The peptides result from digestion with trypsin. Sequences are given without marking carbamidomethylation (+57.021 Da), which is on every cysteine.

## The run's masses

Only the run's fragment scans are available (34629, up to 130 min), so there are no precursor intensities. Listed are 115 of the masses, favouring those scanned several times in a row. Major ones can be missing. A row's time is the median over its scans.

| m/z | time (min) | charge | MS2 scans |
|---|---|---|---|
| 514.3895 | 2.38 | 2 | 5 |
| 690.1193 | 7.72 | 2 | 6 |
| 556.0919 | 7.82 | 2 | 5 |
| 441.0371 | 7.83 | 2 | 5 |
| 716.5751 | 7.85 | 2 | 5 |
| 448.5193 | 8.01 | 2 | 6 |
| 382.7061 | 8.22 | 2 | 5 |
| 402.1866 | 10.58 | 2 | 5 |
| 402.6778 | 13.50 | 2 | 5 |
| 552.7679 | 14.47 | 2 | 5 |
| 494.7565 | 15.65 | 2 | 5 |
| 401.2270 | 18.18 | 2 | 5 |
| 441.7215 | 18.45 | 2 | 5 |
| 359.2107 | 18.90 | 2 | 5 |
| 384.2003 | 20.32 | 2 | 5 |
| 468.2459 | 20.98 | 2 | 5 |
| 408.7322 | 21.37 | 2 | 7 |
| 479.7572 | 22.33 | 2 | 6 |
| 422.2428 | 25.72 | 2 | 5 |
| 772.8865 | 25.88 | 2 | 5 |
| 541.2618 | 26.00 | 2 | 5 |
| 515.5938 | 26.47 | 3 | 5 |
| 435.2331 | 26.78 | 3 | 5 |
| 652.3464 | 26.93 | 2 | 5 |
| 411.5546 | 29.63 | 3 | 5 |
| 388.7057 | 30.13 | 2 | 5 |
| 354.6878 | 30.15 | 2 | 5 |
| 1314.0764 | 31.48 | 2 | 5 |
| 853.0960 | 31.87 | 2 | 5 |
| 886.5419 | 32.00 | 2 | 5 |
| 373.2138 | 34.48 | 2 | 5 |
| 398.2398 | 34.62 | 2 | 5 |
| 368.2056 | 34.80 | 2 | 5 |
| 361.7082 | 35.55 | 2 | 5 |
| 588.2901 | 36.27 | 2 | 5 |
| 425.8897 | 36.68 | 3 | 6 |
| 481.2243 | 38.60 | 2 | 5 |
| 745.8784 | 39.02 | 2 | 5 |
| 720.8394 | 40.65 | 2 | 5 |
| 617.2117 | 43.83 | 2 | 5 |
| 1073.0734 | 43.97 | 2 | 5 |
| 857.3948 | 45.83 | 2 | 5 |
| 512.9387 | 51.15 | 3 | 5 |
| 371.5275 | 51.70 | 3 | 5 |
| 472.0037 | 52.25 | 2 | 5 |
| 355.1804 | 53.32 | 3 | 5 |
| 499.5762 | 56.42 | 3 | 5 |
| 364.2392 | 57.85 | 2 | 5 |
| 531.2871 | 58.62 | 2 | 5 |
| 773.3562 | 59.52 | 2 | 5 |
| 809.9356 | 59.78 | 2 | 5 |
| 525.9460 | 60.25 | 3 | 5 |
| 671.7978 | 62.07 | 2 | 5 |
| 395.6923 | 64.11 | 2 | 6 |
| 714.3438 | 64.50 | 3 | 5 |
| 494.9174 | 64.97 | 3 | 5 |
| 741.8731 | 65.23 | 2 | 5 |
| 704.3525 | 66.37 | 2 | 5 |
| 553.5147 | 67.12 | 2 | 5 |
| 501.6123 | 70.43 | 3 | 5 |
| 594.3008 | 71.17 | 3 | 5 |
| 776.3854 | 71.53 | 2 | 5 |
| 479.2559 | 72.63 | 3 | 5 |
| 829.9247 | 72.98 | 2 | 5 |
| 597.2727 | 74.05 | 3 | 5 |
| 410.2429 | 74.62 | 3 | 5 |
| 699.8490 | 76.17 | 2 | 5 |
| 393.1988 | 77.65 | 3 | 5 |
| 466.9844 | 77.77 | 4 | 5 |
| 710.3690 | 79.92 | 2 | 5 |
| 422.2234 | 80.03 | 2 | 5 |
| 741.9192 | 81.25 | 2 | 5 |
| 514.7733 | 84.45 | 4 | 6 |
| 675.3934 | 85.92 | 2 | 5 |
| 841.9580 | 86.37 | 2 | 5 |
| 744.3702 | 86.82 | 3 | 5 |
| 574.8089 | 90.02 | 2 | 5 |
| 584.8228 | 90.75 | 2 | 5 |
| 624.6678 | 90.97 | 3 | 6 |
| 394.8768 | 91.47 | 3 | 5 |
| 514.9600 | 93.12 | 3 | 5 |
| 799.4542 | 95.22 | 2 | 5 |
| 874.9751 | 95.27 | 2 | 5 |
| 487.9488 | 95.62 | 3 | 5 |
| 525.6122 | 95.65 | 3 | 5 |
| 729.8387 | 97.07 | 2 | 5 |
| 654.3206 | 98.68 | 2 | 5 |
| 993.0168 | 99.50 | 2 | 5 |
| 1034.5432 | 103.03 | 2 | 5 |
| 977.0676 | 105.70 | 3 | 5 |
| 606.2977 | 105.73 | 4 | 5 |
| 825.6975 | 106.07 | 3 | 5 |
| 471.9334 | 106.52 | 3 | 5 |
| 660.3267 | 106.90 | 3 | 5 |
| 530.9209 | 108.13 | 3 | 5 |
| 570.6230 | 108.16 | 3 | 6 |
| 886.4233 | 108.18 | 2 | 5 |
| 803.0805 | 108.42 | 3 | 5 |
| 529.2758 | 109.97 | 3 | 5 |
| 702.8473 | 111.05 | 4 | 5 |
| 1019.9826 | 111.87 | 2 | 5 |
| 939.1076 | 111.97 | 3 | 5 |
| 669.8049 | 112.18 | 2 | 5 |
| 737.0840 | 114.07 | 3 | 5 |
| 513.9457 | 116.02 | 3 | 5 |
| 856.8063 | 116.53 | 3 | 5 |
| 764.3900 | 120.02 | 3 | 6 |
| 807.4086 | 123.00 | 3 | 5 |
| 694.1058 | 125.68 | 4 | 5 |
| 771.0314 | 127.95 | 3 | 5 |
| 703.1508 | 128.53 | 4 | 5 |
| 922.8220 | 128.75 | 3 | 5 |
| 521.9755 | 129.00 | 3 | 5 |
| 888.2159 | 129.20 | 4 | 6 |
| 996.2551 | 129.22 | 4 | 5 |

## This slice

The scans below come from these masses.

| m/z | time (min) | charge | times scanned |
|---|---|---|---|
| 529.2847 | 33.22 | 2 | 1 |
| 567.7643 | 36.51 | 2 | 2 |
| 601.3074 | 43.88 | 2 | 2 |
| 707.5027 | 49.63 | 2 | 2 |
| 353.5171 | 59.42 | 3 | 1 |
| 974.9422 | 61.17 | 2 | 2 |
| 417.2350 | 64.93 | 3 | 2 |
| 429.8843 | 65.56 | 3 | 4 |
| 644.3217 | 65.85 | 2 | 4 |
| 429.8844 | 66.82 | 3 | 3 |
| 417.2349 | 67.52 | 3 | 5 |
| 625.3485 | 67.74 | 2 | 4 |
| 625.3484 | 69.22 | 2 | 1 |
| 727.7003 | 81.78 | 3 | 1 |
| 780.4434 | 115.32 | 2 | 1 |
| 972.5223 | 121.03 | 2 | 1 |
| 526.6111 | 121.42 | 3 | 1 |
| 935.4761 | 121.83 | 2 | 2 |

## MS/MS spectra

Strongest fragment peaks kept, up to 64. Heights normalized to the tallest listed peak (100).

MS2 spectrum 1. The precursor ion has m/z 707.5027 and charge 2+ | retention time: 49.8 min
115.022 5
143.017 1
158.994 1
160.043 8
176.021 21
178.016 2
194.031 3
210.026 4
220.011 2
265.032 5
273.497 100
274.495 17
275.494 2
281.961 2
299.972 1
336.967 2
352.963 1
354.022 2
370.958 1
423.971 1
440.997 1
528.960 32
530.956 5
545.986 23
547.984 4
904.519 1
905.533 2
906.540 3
Peak annotations: no assignments
Ranking: unidentified

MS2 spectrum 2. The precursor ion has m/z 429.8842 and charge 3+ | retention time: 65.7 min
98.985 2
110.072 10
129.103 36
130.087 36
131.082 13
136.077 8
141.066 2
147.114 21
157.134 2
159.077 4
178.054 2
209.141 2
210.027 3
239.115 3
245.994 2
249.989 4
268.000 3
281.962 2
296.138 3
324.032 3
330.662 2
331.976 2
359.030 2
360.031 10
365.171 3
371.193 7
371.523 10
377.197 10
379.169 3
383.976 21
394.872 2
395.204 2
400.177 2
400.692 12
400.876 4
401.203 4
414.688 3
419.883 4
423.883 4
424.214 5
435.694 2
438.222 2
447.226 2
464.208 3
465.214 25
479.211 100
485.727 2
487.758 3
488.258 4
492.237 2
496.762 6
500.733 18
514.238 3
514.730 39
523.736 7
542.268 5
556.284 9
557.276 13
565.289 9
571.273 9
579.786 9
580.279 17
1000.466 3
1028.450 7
Peak annotations: no assignments
Ranking: no reliable match

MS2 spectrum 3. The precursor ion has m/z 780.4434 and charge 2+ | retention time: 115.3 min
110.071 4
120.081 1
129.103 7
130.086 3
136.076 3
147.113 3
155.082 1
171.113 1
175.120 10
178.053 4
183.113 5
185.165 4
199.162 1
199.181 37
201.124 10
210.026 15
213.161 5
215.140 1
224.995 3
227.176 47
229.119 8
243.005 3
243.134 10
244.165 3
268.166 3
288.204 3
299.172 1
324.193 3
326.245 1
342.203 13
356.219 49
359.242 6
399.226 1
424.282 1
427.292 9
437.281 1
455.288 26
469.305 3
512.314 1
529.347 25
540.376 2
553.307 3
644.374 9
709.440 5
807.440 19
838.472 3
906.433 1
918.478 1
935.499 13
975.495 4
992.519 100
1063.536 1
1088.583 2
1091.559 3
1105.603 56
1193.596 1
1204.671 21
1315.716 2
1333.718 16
Peak annotations:
  136.076 imm(Y)
  171.113 int IG
  175.120 y(1)
  185.165 int VI-28
  199.181 a(2)
  201.124 int EV-28
  213.161 int VI
  215.140 int LE-28
  227.176 b(2)
  229.119 int EV
  243.134 int LE
  288.204 y(2)
  299.172 int IGQ
  324.193 int LEV-18
  342.203 int LEV
  356.219 b(3)
  359.242 y(3)
  399.226 int EVIG
  427.292 a(4)
  437.281 b(4)-18
  455.288 b(4)
  529.347 y(5)
  553.307 y(10)(2+)
  644.374 y(6)
  807.440 y(7)
  918.478 y(8)-17
  935.499 y(8)
  975.495 y(9)-17
  992.519 y(9)
  1105.603 y(10)
  1204.671 y(11)
  1315.716 y(12)-18
  1333.718 y(12)
Ranking:
1. LLEVIGQYDGLAIR (confident, 99%)

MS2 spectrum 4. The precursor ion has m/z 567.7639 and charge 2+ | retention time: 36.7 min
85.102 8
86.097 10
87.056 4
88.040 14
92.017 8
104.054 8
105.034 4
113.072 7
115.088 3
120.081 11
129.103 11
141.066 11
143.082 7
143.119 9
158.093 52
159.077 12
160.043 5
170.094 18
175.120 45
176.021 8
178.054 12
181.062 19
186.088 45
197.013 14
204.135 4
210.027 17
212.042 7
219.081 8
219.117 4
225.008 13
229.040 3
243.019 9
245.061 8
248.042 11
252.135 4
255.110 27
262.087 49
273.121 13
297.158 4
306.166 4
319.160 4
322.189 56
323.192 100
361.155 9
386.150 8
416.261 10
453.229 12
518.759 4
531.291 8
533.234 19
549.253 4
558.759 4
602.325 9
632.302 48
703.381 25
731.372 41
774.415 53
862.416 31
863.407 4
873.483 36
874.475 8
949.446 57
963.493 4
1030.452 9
Peak annotations:
  87.056 a(1)
  88.040 imm(D)
  104.054 imm(M)
  158.093 a(2)
  175.120 y(1)
  186.088 b(2)
  255.110 b(3)-18
  273.121 b(3)
  386.150 b(4)-18
  533.234 y(4)
  558.759 prec-18(2+)
  632.302 y(5)
  731.372 y(6)
  862.416 y(7)
  949.446 y(8)
Ranking:
1. NASMVVENDR (confident, 99%)
Likely interfering peptide: NM[Oxidation]VATADIQR [z=2] - b(2) 262.087, b(3) 361.155, y(3) 416.261, y(4) 531.291, y(5) 602.325, y(6) 703.381, y(7) 774.415, y(8) 873.483

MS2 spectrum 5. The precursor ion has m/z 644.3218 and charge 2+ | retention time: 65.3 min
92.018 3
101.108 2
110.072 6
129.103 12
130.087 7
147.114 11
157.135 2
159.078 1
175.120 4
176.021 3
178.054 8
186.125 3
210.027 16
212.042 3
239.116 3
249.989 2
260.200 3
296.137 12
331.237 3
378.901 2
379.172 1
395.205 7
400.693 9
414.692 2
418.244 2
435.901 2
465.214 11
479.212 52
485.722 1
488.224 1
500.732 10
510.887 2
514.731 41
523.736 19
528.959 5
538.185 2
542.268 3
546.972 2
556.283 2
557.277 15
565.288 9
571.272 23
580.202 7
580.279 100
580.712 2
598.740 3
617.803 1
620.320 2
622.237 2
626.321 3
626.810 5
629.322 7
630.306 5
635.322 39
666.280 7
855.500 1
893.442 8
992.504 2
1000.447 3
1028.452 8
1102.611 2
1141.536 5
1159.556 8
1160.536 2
Peak annotations: no assignments
Ranking: none found

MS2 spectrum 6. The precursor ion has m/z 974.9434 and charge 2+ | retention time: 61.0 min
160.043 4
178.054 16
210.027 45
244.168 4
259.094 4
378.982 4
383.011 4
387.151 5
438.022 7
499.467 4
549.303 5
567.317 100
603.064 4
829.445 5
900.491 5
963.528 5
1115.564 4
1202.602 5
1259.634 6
Peak annotations:
  244.168 y(2)
  259.094 int EE
  387.151 b(4)
  549.303 y(5)-18
  567.317 y(5)
  829.445 y(7)
  900.491 y(8)
  1115.564 y(11)
  1202.602 y(12)
  1259.634 y(13)
Ranking:
1. GAEESDTGSGSAAYVPPEPK (fairly confident, 90%)

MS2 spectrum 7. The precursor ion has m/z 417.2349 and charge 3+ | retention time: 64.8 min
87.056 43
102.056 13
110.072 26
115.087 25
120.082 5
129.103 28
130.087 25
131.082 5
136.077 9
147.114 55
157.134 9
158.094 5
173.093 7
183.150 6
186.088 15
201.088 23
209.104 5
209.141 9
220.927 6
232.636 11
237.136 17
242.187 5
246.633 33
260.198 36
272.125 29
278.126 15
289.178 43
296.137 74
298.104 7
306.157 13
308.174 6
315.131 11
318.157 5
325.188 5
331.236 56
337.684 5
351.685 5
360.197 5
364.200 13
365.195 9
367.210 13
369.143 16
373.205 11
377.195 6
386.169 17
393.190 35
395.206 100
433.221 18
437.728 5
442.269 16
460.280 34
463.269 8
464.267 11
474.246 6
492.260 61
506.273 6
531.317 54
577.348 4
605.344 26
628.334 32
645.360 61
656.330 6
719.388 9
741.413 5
Peak annotations:
  87.056 imm(N)
  102.056 imm(E)
  110.072 imm(H)
  129.103 y(1)-18
  130.087 y(1)-17
  131.082 a(2)
  147.114 y(1)
  158.094 int NA-28
  173.093 int AE-28
  186.088 int NA
  201.088 int AE
  209.104 int AH
  209.141 int HV-28
  237.136 int HV
  242.187 y(2)-18
  246.633 b(5)(2+)
  260.198 y(2)
  272.125 int AEA
  278.126 b(3)-18
  296.137 b(3)
  308.174 int AHV
  315.131 int NAE
  325.188 int PLN
  331.236 y(3)
  351.685 b(7)-17(2+)
  360.197 b(7)(2+)
  367.210 a(4)
  377.195 b(4)-18
  386.169 int NAEA
  395.206 b(4)
  442.269 y(4)-18
  460.280 y(4)
  464.267 a(5)
  474.246 b(5)-18
  492.260 b(5)
  531.317 y(5)
  577.348 a(6)
  605.344 b(6)
  628.334 y(6)-17
  645.360 y(6)
  719.388 b(7)
  741.413 y(7)-17
Ranking:
1. SAHVPLNAEALK (confident, 99%)

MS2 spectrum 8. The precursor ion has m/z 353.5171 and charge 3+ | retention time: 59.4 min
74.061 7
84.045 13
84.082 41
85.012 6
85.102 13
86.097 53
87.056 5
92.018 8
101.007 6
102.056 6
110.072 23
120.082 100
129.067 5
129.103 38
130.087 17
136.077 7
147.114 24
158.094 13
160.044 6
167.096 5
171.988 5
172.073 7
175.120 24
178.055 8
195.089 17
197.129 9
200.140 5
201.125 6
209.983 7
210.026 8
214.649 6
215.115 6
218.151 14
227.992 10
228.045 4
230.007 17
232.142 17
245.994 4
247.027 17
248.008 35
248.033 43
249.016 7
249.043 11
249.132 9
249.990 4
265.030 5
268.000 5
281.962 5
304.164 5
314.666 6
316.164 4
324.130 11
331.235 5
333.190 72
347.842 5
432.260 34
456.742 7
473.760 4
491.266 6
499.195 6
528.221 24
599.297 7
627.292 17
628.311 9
Peak annotations:
  74.061 imm(T)
  84.045 imm(E-18)
  102.056 imm(E)
  110.072 imm(H)
  120.082 imm(F)
  158.094 y(1)-17
  175.120 y(1)
  195.089 b(2)
  215.115 y(2)-17
  232.142 y(2)
  316.164 y(3)-17
  324.130 b(3)
  333.190 y(3)
  347.842 prec-17(3+)
  432.260 y(4)
  528.221 b(5)
  599.297 a(6)
  627.292 b(6)
Ranking:
1. GHEFGVVTGR (confident, 99%)

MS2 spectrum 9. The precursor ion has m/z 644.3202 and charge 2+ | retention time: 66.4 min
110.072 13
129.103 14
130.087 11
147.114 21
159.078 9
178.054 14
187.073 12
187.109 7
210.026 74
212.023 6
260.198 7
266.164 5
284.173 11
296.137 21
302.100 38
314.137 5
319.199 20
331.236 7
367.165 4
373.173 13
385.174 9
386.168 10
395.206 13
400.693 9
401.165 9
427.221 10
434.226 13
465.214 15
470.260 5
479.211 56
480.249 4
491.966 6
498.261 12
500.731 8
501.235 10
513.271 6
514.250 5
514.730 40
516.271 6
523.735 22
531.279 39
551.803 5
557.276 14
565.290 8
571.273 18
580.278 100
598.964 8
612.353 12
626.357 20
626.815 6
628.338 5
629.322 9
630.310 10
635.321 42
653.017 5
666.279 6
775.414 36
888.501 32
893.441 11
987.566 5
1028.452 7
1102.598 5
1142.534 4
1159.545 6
Compared with scan 7, this peptide measures about 37.94 Da heavier. Shared peaks include that scan's b(3), b(4), y(1), y(2) and y(3).
Peak annotations:
  110.072 imm(H)
  129.103 y(1)-18
  130.087 y(1)-17
  147.114 y(1)
  159.078 b(2)
  260.198 y(2)
  296.137 b(3)
  331.236 y(3)
  395.206 b(4)
  479.211 b(9)(2+)
  514.730 b(10)(2+)
  565.290 y(10)(2+)
  571.273 b(11)(2+)
  635.321 prec-18(2+)
  666.279 y(6)-17
  893.441 y(8)
  1028.452 b(10)
Ranking:
1. SAHVPLNAEALK with a calcium ion in place of two protons (+37.947 Da) (unlocalised) (fairly confident, 90%)

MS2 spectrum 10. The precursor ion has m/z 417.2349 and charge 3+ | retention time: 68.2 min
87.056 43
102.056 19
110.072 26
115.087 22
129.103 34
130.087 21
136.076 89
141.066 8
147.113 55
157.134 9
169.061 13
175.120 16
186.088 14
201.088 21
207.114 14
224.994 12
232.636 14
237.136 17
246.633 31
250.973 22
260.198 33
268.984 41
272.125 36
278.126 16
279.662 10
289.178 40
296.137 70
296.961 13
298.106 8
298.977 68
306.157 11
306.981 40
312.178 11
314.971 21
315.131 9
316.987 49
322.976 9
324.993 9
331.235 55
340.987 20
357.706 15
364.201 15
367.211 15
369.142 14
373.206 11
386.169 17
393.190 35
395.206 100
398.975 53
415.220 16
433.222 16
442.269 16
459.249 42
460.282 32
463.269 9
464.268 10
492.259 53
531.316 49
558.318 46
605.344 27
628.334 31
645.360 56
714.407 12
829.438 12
The same precursor as scan 7, but 3 min later. Shared peaks include that scan's b(5)(2+), b(6), y(1), y(2), y(3), y(4), y(5) and y(6).
Peak annotations:
  87.056 imm(N)
  102.056 imm(E)
  110.072 imm(H)
  129.103 y(1)-18
  130.087 y(1)-17
  141.066 b(2)-18
  147.113 y(1)
  246.633 b(5)(2+)
  260.198 y(2)
  272.125 int AEA
  278.126 b(3)-18
  296.137 b(3)
  315.131 int NAE
  331.235 y(3)
  367.211 a(4)
  386.169 int NAEA
  395.206 b(4)
  442.269 y(4)-18
  460.282 y(4)
  464.268 a(5)
  492.259 b(5)
  531.316 y(5)
  605.344 b(6)
  628.334 y(6)-17
  645.360 y(6)
Ranking:
1. SAHVPLNAEALK (confident, 99%)
Likely interfering peptide: EGAYDGVVFHR [z=3] - y(1) 175.120, y(2) 312.178, y(3) 459.249, y(4) 558.318, y(6) 714.407, y(7) 829.438

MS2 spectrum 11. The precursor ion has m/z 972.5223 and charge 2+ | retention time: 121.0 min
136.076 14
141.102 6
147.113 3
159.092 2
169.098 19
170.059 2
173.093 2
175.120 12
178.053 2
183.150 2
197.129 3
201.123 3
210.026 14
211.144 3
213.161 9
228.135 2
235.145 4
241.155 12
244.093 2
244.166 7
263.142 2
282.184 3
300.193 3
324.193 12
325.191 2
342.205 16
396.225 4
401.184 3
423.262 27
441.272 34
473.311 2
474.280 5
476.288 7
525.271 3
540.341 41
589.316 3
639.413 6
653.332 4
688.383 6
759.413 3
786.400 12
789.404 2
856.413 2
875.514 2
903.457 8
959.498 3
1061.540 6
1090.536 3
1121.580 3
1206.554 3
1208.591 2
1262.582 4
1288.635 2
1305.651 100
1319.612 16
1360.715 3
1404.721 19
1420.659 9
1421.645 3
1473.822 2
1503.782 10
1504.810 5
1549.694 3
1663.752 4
Peak annotations: no assignments
Ranking: no peptide assigned

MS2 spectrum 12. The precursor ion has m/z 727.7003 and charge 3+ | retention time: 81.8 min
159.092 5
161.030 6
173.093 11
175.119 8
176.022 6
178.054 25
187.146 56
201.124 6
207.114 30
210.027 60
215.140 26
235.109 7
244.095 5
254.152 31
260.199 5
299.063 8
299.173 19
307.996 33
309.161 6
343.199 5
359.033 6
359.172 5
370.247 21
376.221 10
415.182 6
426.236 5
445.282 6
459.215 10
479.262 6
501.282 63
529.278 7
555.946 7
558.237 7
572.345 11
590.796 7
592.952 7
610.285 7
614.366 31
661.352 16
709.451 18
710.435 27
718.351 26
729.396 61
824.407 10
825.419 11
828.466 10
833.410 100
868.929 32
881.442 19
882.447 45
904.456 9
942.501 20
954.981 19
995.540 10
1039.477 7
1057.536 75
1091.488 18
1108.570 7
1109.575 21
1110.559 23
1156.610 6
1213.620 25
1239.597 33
Peak annotations: no assignments
Ranking: unassigned
Some peaks fit a peptide that may have been co-isolated: AGIGVDNVDIPAASR [z=2] - y(1) 175.119, b(4) 299.173, y(5) 501.282, y(6) 614.366, y(9) 942.501, y(12) 1213.620

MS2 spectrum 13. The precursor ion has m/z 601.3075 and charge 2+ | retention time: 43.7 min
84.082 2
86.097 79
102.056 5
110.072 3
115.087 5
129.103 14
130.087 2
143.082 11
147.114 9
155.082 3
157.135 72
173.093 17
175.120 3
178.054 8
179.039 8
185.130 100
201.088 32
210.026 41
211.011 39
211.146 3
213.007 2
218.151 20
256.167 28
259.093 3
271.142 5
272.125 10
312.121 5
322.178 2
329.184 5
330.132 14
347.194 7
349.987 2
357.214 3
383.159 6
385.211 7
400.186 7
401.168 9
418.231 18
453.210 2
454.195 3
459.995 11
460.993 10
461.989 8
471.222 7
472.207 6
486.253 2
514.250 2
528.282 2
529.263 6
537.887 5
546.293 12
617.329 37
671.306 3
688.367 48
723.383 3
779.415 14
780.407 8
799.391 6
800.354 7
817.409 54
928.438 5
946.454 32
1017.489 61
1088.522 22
Peak annotations:
  84.082 imm(K-17)
  86.097 imm(L/I)
  102.056 imm(E)
  115.087 int AA-28
  129.103 y(1)-18
  130.087 y(1)-17
  143.082 int AA
  147.114 y(1)
  157.135 a(2)
  173.093 int AE-28
  185.130 b(2)
  201.088 int AE
  218.151 y(2)
  256.167 b(3)
  259.093 int EE
  271.142 int AAQ
  272.125 int AAE
  312.121 int AEE-18
  329.184 y(3)-18
  330.132 int AEE
  347.194 y(3)
  357.214 a(4)
  385.211 b(4)
  400.186 int EAAQ
  401.168 int AAEE
  418.231 y(4)
  514.250 b(5)
  528.282 y(5)-18
  529.263 y(5)-17
  546.293 y(5)
  617.329 y(6)
  688.367 y(7)
  817.409 y(8)
  928.438 y(9)-18
  946.454 y(9)
  1017.489 y(10)
  1088.522 y(11)
Ranking:
1. IAAEEAAQAEAK (tentative, 50%)
2. LAAEEAAQAEAK (tentative, 50%)
Leucine and isoleucine cannot be told apart here.

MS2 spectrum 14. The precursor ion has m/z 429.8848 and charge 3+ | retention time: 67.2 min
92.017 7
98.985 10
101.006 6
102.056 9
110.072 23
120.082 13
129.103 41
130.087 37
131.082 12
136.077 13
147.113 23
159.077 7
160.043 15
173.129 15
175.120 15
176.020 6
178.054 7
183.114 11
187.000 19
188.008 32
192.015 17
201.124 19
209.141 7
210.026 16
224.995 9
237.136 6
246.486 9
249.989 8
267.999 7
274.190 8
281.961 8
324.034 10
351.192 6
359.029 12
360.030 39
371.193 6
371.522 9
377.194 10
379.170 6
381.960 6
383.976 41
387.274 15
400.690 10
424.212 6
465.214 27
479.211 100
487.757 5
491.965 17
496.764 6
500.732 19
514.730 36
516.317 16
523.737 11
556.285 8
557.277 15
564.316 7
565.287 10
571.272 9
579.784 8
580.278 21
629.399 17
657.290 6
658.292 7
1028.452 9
Peak annotations: no assignments
Ranking: unknown

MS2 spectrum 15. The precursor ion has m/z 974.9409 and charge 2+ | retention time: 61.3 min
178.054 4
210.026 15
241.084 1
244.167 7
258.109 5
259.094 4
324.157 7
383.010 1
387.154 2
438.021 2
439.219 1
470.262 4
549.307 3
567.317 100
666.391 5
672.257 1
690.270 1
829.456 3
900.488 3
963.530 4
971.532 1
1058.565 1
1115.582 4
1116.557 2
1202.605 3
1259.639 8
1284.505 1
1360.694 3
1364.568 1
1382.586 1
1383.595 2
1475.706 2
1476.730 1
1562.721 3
The same precursor as scan 6 and at about the same time. Shared peaks include that scan's b(4), y(2), y(5), y(7), y(8), y(11), y(12) and y(13).
Peak annotations:
  241.084 int EE-18
  244.167 y(2)
  258.109 b(3)
  259.094 int EE
  324.157 int PPE
  387.154 b(4)
  470.262 y(4)
  549.307 y(5)-18
  567.317 y(5)
  666.391 y(6)
  672.257 b(7)-18
  690.270 b(7)
  829.456 y(7)
  900.488 y(8)
  971.532 y(9)
  1058.565 y(10)
  1115.582 y(11)
  1202.605 y(12)
  1259.639 y(13)
  1360.694 y(14)
  1364.568 b(15)-18
  1382.586 b(15)
  1383.595 b(15) isotope
  1475.706 y(15)
  1562.721 y(16)
Ranking:
1. GAEESDTGSGSAAYVPPEPK (confident, 99%)

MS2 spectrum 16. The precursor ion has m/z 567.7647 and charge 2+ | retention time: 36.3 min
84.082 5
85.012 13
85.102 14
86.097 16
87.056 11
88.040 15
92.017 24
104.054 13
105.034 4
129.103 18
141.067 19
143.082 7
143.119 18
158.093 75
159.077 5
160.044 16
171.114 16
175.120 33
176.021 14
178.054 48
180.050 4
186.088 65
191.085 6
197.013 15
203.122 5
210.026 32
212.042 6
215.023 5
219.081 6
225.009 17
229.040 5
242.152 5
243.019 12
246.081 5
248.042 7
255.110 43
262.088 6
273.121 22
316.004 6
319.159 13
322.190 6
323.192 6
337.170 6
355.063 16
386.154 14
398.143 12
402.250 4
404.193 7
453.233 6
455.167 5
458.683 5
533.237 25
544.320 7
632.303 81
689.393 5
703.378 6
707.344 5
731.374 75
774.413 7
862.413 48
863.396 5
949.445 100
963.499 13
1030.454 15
Same precursor as scan 4 and at about the same time. Recurring here: scan 4's b(2), b(3), y(1), y(4), y(5), y(6), y(7) and y(8).
Peak annotations:
  87.056 a(1)
  88.040 imm(D)
  104.054 imm(M)
  141.067 int AS-18
  158.093 a(2)
  159.077 int AS
  175.120 y(1)
  186.088 b(2)
  191.085 int SM-28
  219.081 int SM
  255.110 b(3)-18
  273.121 b(3)
  386.154 b(4)-18
  404.193 y(3)
  533.237 y(4)
  632.303 y(5)
  731.374 y(6)
  862.413 y(7)
  949.445 y(8)
Ranking:
1. NASMVVENDR (confident, 99%)

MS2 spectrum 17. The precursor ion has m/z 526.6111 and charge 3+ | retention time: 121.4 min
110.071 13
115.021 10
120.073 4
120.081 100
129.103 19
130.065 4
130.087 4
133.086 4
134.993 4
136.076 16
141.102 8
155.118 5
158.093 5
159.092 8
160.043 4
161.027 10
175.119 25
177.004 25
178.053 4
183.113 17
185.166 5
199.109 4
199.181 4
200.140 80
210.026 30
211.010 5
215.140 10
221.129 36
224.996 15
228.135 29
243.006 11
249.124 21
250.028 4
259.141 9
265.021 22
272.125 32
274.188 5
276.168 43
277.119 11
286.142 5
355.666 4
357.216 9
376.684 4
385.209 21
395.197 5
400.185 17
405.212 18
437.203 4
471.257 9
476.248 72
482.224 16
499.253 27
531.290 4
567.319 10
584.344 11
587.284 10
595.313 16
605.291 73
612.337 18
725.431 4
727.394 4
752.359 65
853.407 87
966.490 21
Peak annotations:
  120.081 imm(F)
  158.093 y(1)-17
  175.119 y(1)
  200.140 a(2)
  215.140 int IT
  221.129 int TF-28
  228.135 b(2)
  249.124 int TF
  259.141 y(2)-17
  272.125 int GDV
  276.168 y(2)
  277.119 int FE
  286.142 int IGD
  376.684 y(6)(2+)
  385.209 int IGDV
  400.185 b(4)
  405.212 y(3)
  471.257 a(5)
  476.248 y(4)
  482.224 b(5)-17
  499.253 b(5)
  531.290 y(9)-18(2+)
  584.344 a(6)
  587.284 y(5)-18
  595.313 b(6)-17
  605.291 y(5)
  612.337 b(6)
  752.359 y(6)
  853.407 y(7)
  966.490 y(8)
Ranking:
1. NIGDVLITFEAETR (confident, 99%)

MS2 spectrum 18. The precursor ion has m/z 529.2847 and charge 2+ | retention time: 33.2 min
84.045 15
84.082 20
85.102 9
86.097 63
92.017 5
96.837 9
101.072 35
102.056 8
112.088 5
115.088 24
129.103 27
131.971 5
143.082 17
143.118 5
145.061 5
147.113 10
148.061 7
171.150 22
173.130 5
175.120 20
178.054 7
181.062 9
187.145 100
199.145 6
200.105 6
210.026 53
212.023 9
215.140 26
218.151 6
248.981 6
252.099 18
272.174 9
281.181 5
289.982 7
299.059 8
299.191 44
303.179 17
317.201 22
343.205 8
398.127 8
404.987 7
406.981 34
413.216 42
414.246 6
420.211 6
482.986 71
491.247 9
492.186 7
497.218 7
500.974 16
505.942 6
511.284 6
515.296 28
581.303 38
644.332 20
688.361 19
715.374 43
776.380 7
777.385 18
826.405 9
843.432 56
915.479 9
Peak annotations:
  84.045 imm(E-18)
  86.097 imm(L/I)
  101.072 imm(Q)
  102.056 imm(E)
  112.088 imm(R-17)
  175.120 y(1)
  187.145 a(2)
  215.140 b(2)
  272.174 y(2)
  343.205 y(3)
  413.216 y(8)-18(2+)
  414.246 y(4)
  515.296 y(5)
  644.332 b(6)
  715.374 b(7)
  826.405 y(8)-17
  843.432 y(8)
Ranking:
1. TIQAETAAPR (confident, 99%)

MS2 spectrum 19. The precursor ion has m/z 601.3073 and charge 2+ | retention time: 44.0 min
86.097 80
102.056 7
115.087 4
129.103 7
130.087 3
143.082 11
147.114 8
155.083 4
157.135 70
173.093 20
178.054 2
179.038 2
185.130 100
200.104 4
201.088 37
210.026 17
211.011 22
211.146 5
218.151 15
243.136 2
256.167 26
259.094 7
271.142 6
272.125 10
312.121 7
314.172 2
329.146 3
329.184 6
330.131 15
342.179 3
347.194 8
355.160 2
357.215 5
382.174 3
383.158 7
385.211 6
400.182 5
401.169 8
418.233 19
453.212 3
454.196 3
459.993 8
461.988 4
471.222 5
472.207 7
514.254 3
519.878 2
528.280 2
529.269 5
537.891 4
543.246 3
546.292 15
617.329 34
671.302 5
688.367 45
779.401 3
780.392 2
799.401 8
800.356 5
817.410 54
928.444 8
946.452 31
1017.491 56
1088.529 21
Peak annotations:
  86.097 imm(L/I)
  102.056 imm(E)
  115.087 int AA-28
  129.103 y(1)-18
  130.087 y(1)-17
  143.082 int AA
  147.114 y(1)
  157.135 a(2)
  173.093 int AE-28
  185.130 b(2)
  200.104 int AQ
  201.088 int AE
  218.151 y(2)
  256.167 b(3)
  259.094 int EE
  271.142 int AAQ
  272.125 int AAE
  312.121 int AEE-18
  329.146 int QAE
  329.184 y(3)-18
  330.131 int AEE
  342.179 int AAQA
  347.194 y(3)
  357.215 a(4)
  385.211 b(4)
  400.182 int EAAQ
  401.169 int AAEE
  418.233 y(4)
  514.254 b(5)
  528.280 y(5)-18
  529.269 y(5)-17
  546.292 y(5)
  617.329 y(6)
  688.367 y(7)
  799.401 y(8)-18
  817.410 y(8)
  928.444 y(9)-18
  946.452 y(9)
  1017.491 y(10)
  1088.529 y(11)
Ranking:
1. IAAEEAAQAEAK (tentative, 50%)
2. LAAEEAAQAEAK (tentative, 50%)
Leucine and isoleucine cannot be told apart here.

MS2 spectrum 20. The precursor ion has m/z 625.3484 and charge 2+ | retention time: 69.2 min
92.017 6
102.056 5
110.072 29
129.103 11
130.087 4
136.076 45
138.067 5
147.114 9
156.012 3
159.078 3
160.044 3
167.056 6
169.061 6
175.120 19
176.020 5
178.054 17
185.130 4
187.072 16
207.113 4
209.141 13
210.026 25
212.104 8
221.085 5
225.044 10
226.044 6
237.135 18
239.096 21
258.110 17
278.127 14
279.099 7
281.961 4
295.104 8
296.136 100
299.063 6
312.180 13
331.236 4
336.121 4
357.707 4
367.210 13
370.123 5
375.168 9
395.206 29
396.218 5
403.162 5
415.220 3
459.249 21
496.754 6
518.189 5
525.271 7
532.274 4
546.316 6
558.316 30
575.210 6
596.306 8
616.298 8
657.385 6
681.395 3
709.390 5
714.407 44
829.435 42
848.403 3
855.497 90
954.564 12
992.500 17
Same neutral mass as scan 7, in a different charge state, but 4 min later. Recurring here: scan 7's b(3), b(4), y(1) and y(3).
Peak annotations:
  102.056 imm(E)
  110.072 imm(H)
  129.103 y(1)-18
  130.087 y(1)-17
  147.114 y(1)
  159.078 b(2)
  278.127 b(3)-18
  296.136 b(3)
  331.236 y(3)
  367.210 a(4)
  395.206 b(4)
  525.271 int PLNAE
  546.316 y(10)(2+)
  596.306 int PLNAEA
  855.497 y(8)
  954.564 y(9)
Ranking:
1. SAHVPLNAEALK (fairly confident, 90%)
Likely interfering peptide: EGAYDGVVFHR [z=2] - y(1) 175.120, b(2) 187.072, b(3) 258.110, y(2) 312.180, y(3) 459.249, y(4) 558.316, y(5) 657.385, y(6) 714.407, y(7) 829.435, y(8) 992.500

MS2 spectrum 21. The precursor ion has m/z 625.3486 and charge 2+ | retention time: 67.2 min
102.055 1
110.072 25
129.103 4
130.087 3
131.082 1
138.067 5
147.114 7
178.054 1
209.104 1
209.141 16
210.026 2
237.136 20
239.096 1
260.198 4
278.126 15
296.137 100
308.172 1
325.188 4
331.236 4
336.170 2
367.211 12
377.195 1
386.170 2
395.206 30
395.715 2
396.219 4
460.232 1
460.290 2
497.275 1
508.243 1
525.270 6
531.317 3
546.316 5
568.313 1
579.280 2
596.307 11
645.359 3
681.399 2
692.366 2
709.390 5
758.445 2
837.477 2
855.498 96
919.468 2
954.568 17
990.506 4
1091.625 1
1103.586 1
Same neutral mass as scan 7, in a different charge state, but 2 min later. Shared peaks include scan 7's b(3), b(4), y(1), y(2), y(3), y(5) and y(6).
Peak annotations:
  102.055 imm(E)
  110.072 imm(H)
  129.103 y(1)-18
  130.087 y(1)-17
  131.082 a(2)
  147.114 y(1)
  209.104 int AH
  209.141 int HV-28
  237.136 int HV
  260.198 y(2)
  278.126 b(3)-18
  296.137 b(3)
  308.172 int AHV
  325.188 int PLN
  331.236 y(3)
  367.211 a(4)
  377.195 b(4)-18
  386.170 int NAEA
  395.206 b(4)
  395.715 b(8)(2+)
  525.270 int PLNAE
  531.317 y(5)
  546.316 y(10)(2+)
  596.307 int PLNAEA
  645.359 y(6)
  758.445 y(7)
  855.498 y(8)
  919.468 b(9)
  954.568 y(9)
  990.506 b(10)
  1091.625 y(10)
  1103.586 b(11)
Ranking:
1. SAHVPLNAEALK (confident, 99%)

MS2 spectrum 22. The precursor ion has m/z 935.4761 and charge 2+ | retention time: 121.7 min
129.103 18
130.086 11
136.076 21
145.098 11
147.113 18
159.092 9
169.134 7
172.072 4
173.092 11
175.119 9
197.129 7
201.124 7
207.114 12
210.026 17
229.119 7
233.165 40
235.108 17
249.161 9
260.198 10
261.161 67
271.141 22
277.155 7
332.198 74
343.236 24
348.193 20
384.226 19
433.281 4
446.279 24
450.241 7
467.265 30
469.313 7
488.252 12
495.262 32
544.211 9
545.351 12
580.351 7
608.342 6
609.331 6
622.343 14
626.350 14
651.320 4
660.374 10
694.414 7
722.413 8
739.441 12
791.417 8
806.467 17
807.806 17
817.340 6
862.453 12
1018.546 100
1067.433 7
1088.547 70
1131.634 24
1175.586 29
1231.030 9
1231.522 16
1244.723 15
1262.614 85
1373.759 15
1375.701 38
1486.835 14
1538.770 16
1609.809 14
Peak annotations:
  129.103 y(1)-18
  130.086 y(1)-17
  136.076 imm(Y)
  147.113 y(1)
  159.092 imm(W)
  201.124 int IS
  207.114 int AY-28
  233.165 a(2)
  235.108 int AY
  249.161 int YI-28
  260.198 y(2)
  261.161 b(2)
  277.155 int YI
  332.198 b(3)
  348.193 int LAY
  446.279 y(3)
  467.265 a(4)
  495.262 b(4)
  544.211 int PEAMD
  545.351 y(4)
  580.351 a(5)
  608.342 b(5)
  660.374 y(5)
  791.417 y(6)
  862.453 y(7)
  1088.547 y(9)
  1175.586 y(10)
  1262.614 y(11)
  1375.701 y(12)
  1538.770 y(13)
  1609.809 y(14)
Ranking:
1. FLAYISSPEAMDVWLK (confident, 99%)

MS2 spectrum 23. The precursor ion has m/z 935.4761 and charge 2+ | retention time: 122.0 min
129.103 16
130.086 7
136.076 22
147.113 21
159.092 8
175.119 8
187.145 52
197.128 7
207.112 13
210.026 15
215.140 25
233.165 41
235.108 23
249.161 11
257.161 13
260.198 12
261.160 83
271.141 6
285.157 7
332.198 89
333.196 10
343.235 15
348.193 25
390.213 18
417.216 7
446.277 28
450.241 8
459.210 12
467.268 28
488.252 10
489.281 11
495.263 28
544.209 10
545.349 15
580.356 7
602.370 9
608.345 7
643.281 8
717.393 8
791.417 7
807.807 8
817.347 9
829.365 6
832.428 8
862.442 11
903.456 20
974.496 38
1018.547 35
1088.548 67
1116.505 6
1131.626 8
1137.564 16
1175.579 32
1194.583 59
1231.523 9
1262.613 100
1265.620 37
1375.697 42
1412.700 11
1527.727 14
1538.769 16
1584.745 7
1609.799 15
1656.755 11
Same precursor as scan 22 and at about the same time. Recurring here: that scan's y(4), y(6), y(9), y(10), y(11), y(12), y(13) and y(14).
Peak annotations:
  129.103 y(1)-18
  130.086 y(1)-17
  136.076 imm(Y)
  147.113 y(1)
  159.092 imm(W)
  207.112 int AY-28
  233.165 a(2)
  235.108 int AY
  260.198 y(2)
  261.160 b(2)
  332.198 b(3)
  348.193 int LAY
  446.277 y(3)
  467.268 a(4)
  495.263 b(4)
  544.209 int PEAMD
  545.349 y(4)
  608.345 b(5)
  643.281 int PEAMDV
  791.417 y(6)
  1088.548 y(9)
  1175.579 y(10)
  1262.613 y(11)
  1375.697 y(12)
  1538.769 y(13)
  1609.799 y(14)
Ranking:
1. FLAYISSPEAMDVWLK (confident, 99%)
Likely interfering peptide: TIEDFAGYAADDLVGWK [z=2] - b(2) 215.140, y(2) 333.196, y(3) 390.213, b(4) 459.210, y(4) 489.281, y(5) 602.370, y(6) 717.393, y(7) 832.428, y(8) 903.456, y(9) 974.496, y(10) 1137.564, y(11) 1194.583, y(12) 1265.620, y(15) 1656.755

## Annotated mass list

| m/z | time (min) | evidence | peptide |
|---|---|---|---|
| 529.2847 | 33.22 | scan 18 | TIQAETAAPR |
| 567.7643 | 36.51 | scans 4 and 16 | NASMVVENDR |
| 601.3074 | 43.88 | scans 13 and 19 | IAAEEAAQAEAK (I or L uncertain) |
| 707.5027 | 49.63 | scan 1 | unassigned |
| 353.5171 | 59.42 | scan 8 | GHEFGVVTGR |
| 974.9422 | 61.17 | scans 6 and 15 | GAEESDTGSGSAAYVPPEPK |
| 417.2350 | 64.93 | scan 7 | SAHVPLNAEALK |
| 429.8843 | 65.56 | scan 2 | unassigned |
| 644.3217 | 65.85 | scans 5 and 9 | SAHVPLNAEALK plus a calcium ion in place of two protons (+37.947 Da), site not determined |
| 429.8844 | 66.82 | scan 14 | unassigned |
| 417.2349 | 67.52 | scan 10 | SAHVPLNAEALK |
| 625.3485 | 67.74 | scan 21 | SAHVPLNAEALK |
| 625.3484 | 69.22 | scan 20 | SAHVPLNAEALK |
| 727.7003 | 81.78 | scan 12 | unassigned |
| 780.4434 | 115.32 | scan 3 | LLEVIGQYDGLAIR |
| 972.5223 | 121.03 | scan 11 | unassigned |
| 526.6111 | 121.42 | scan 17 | NIGDVLITFEAETR |
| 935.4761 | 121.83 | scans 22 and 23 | FLAYISSPEAMDVWLK |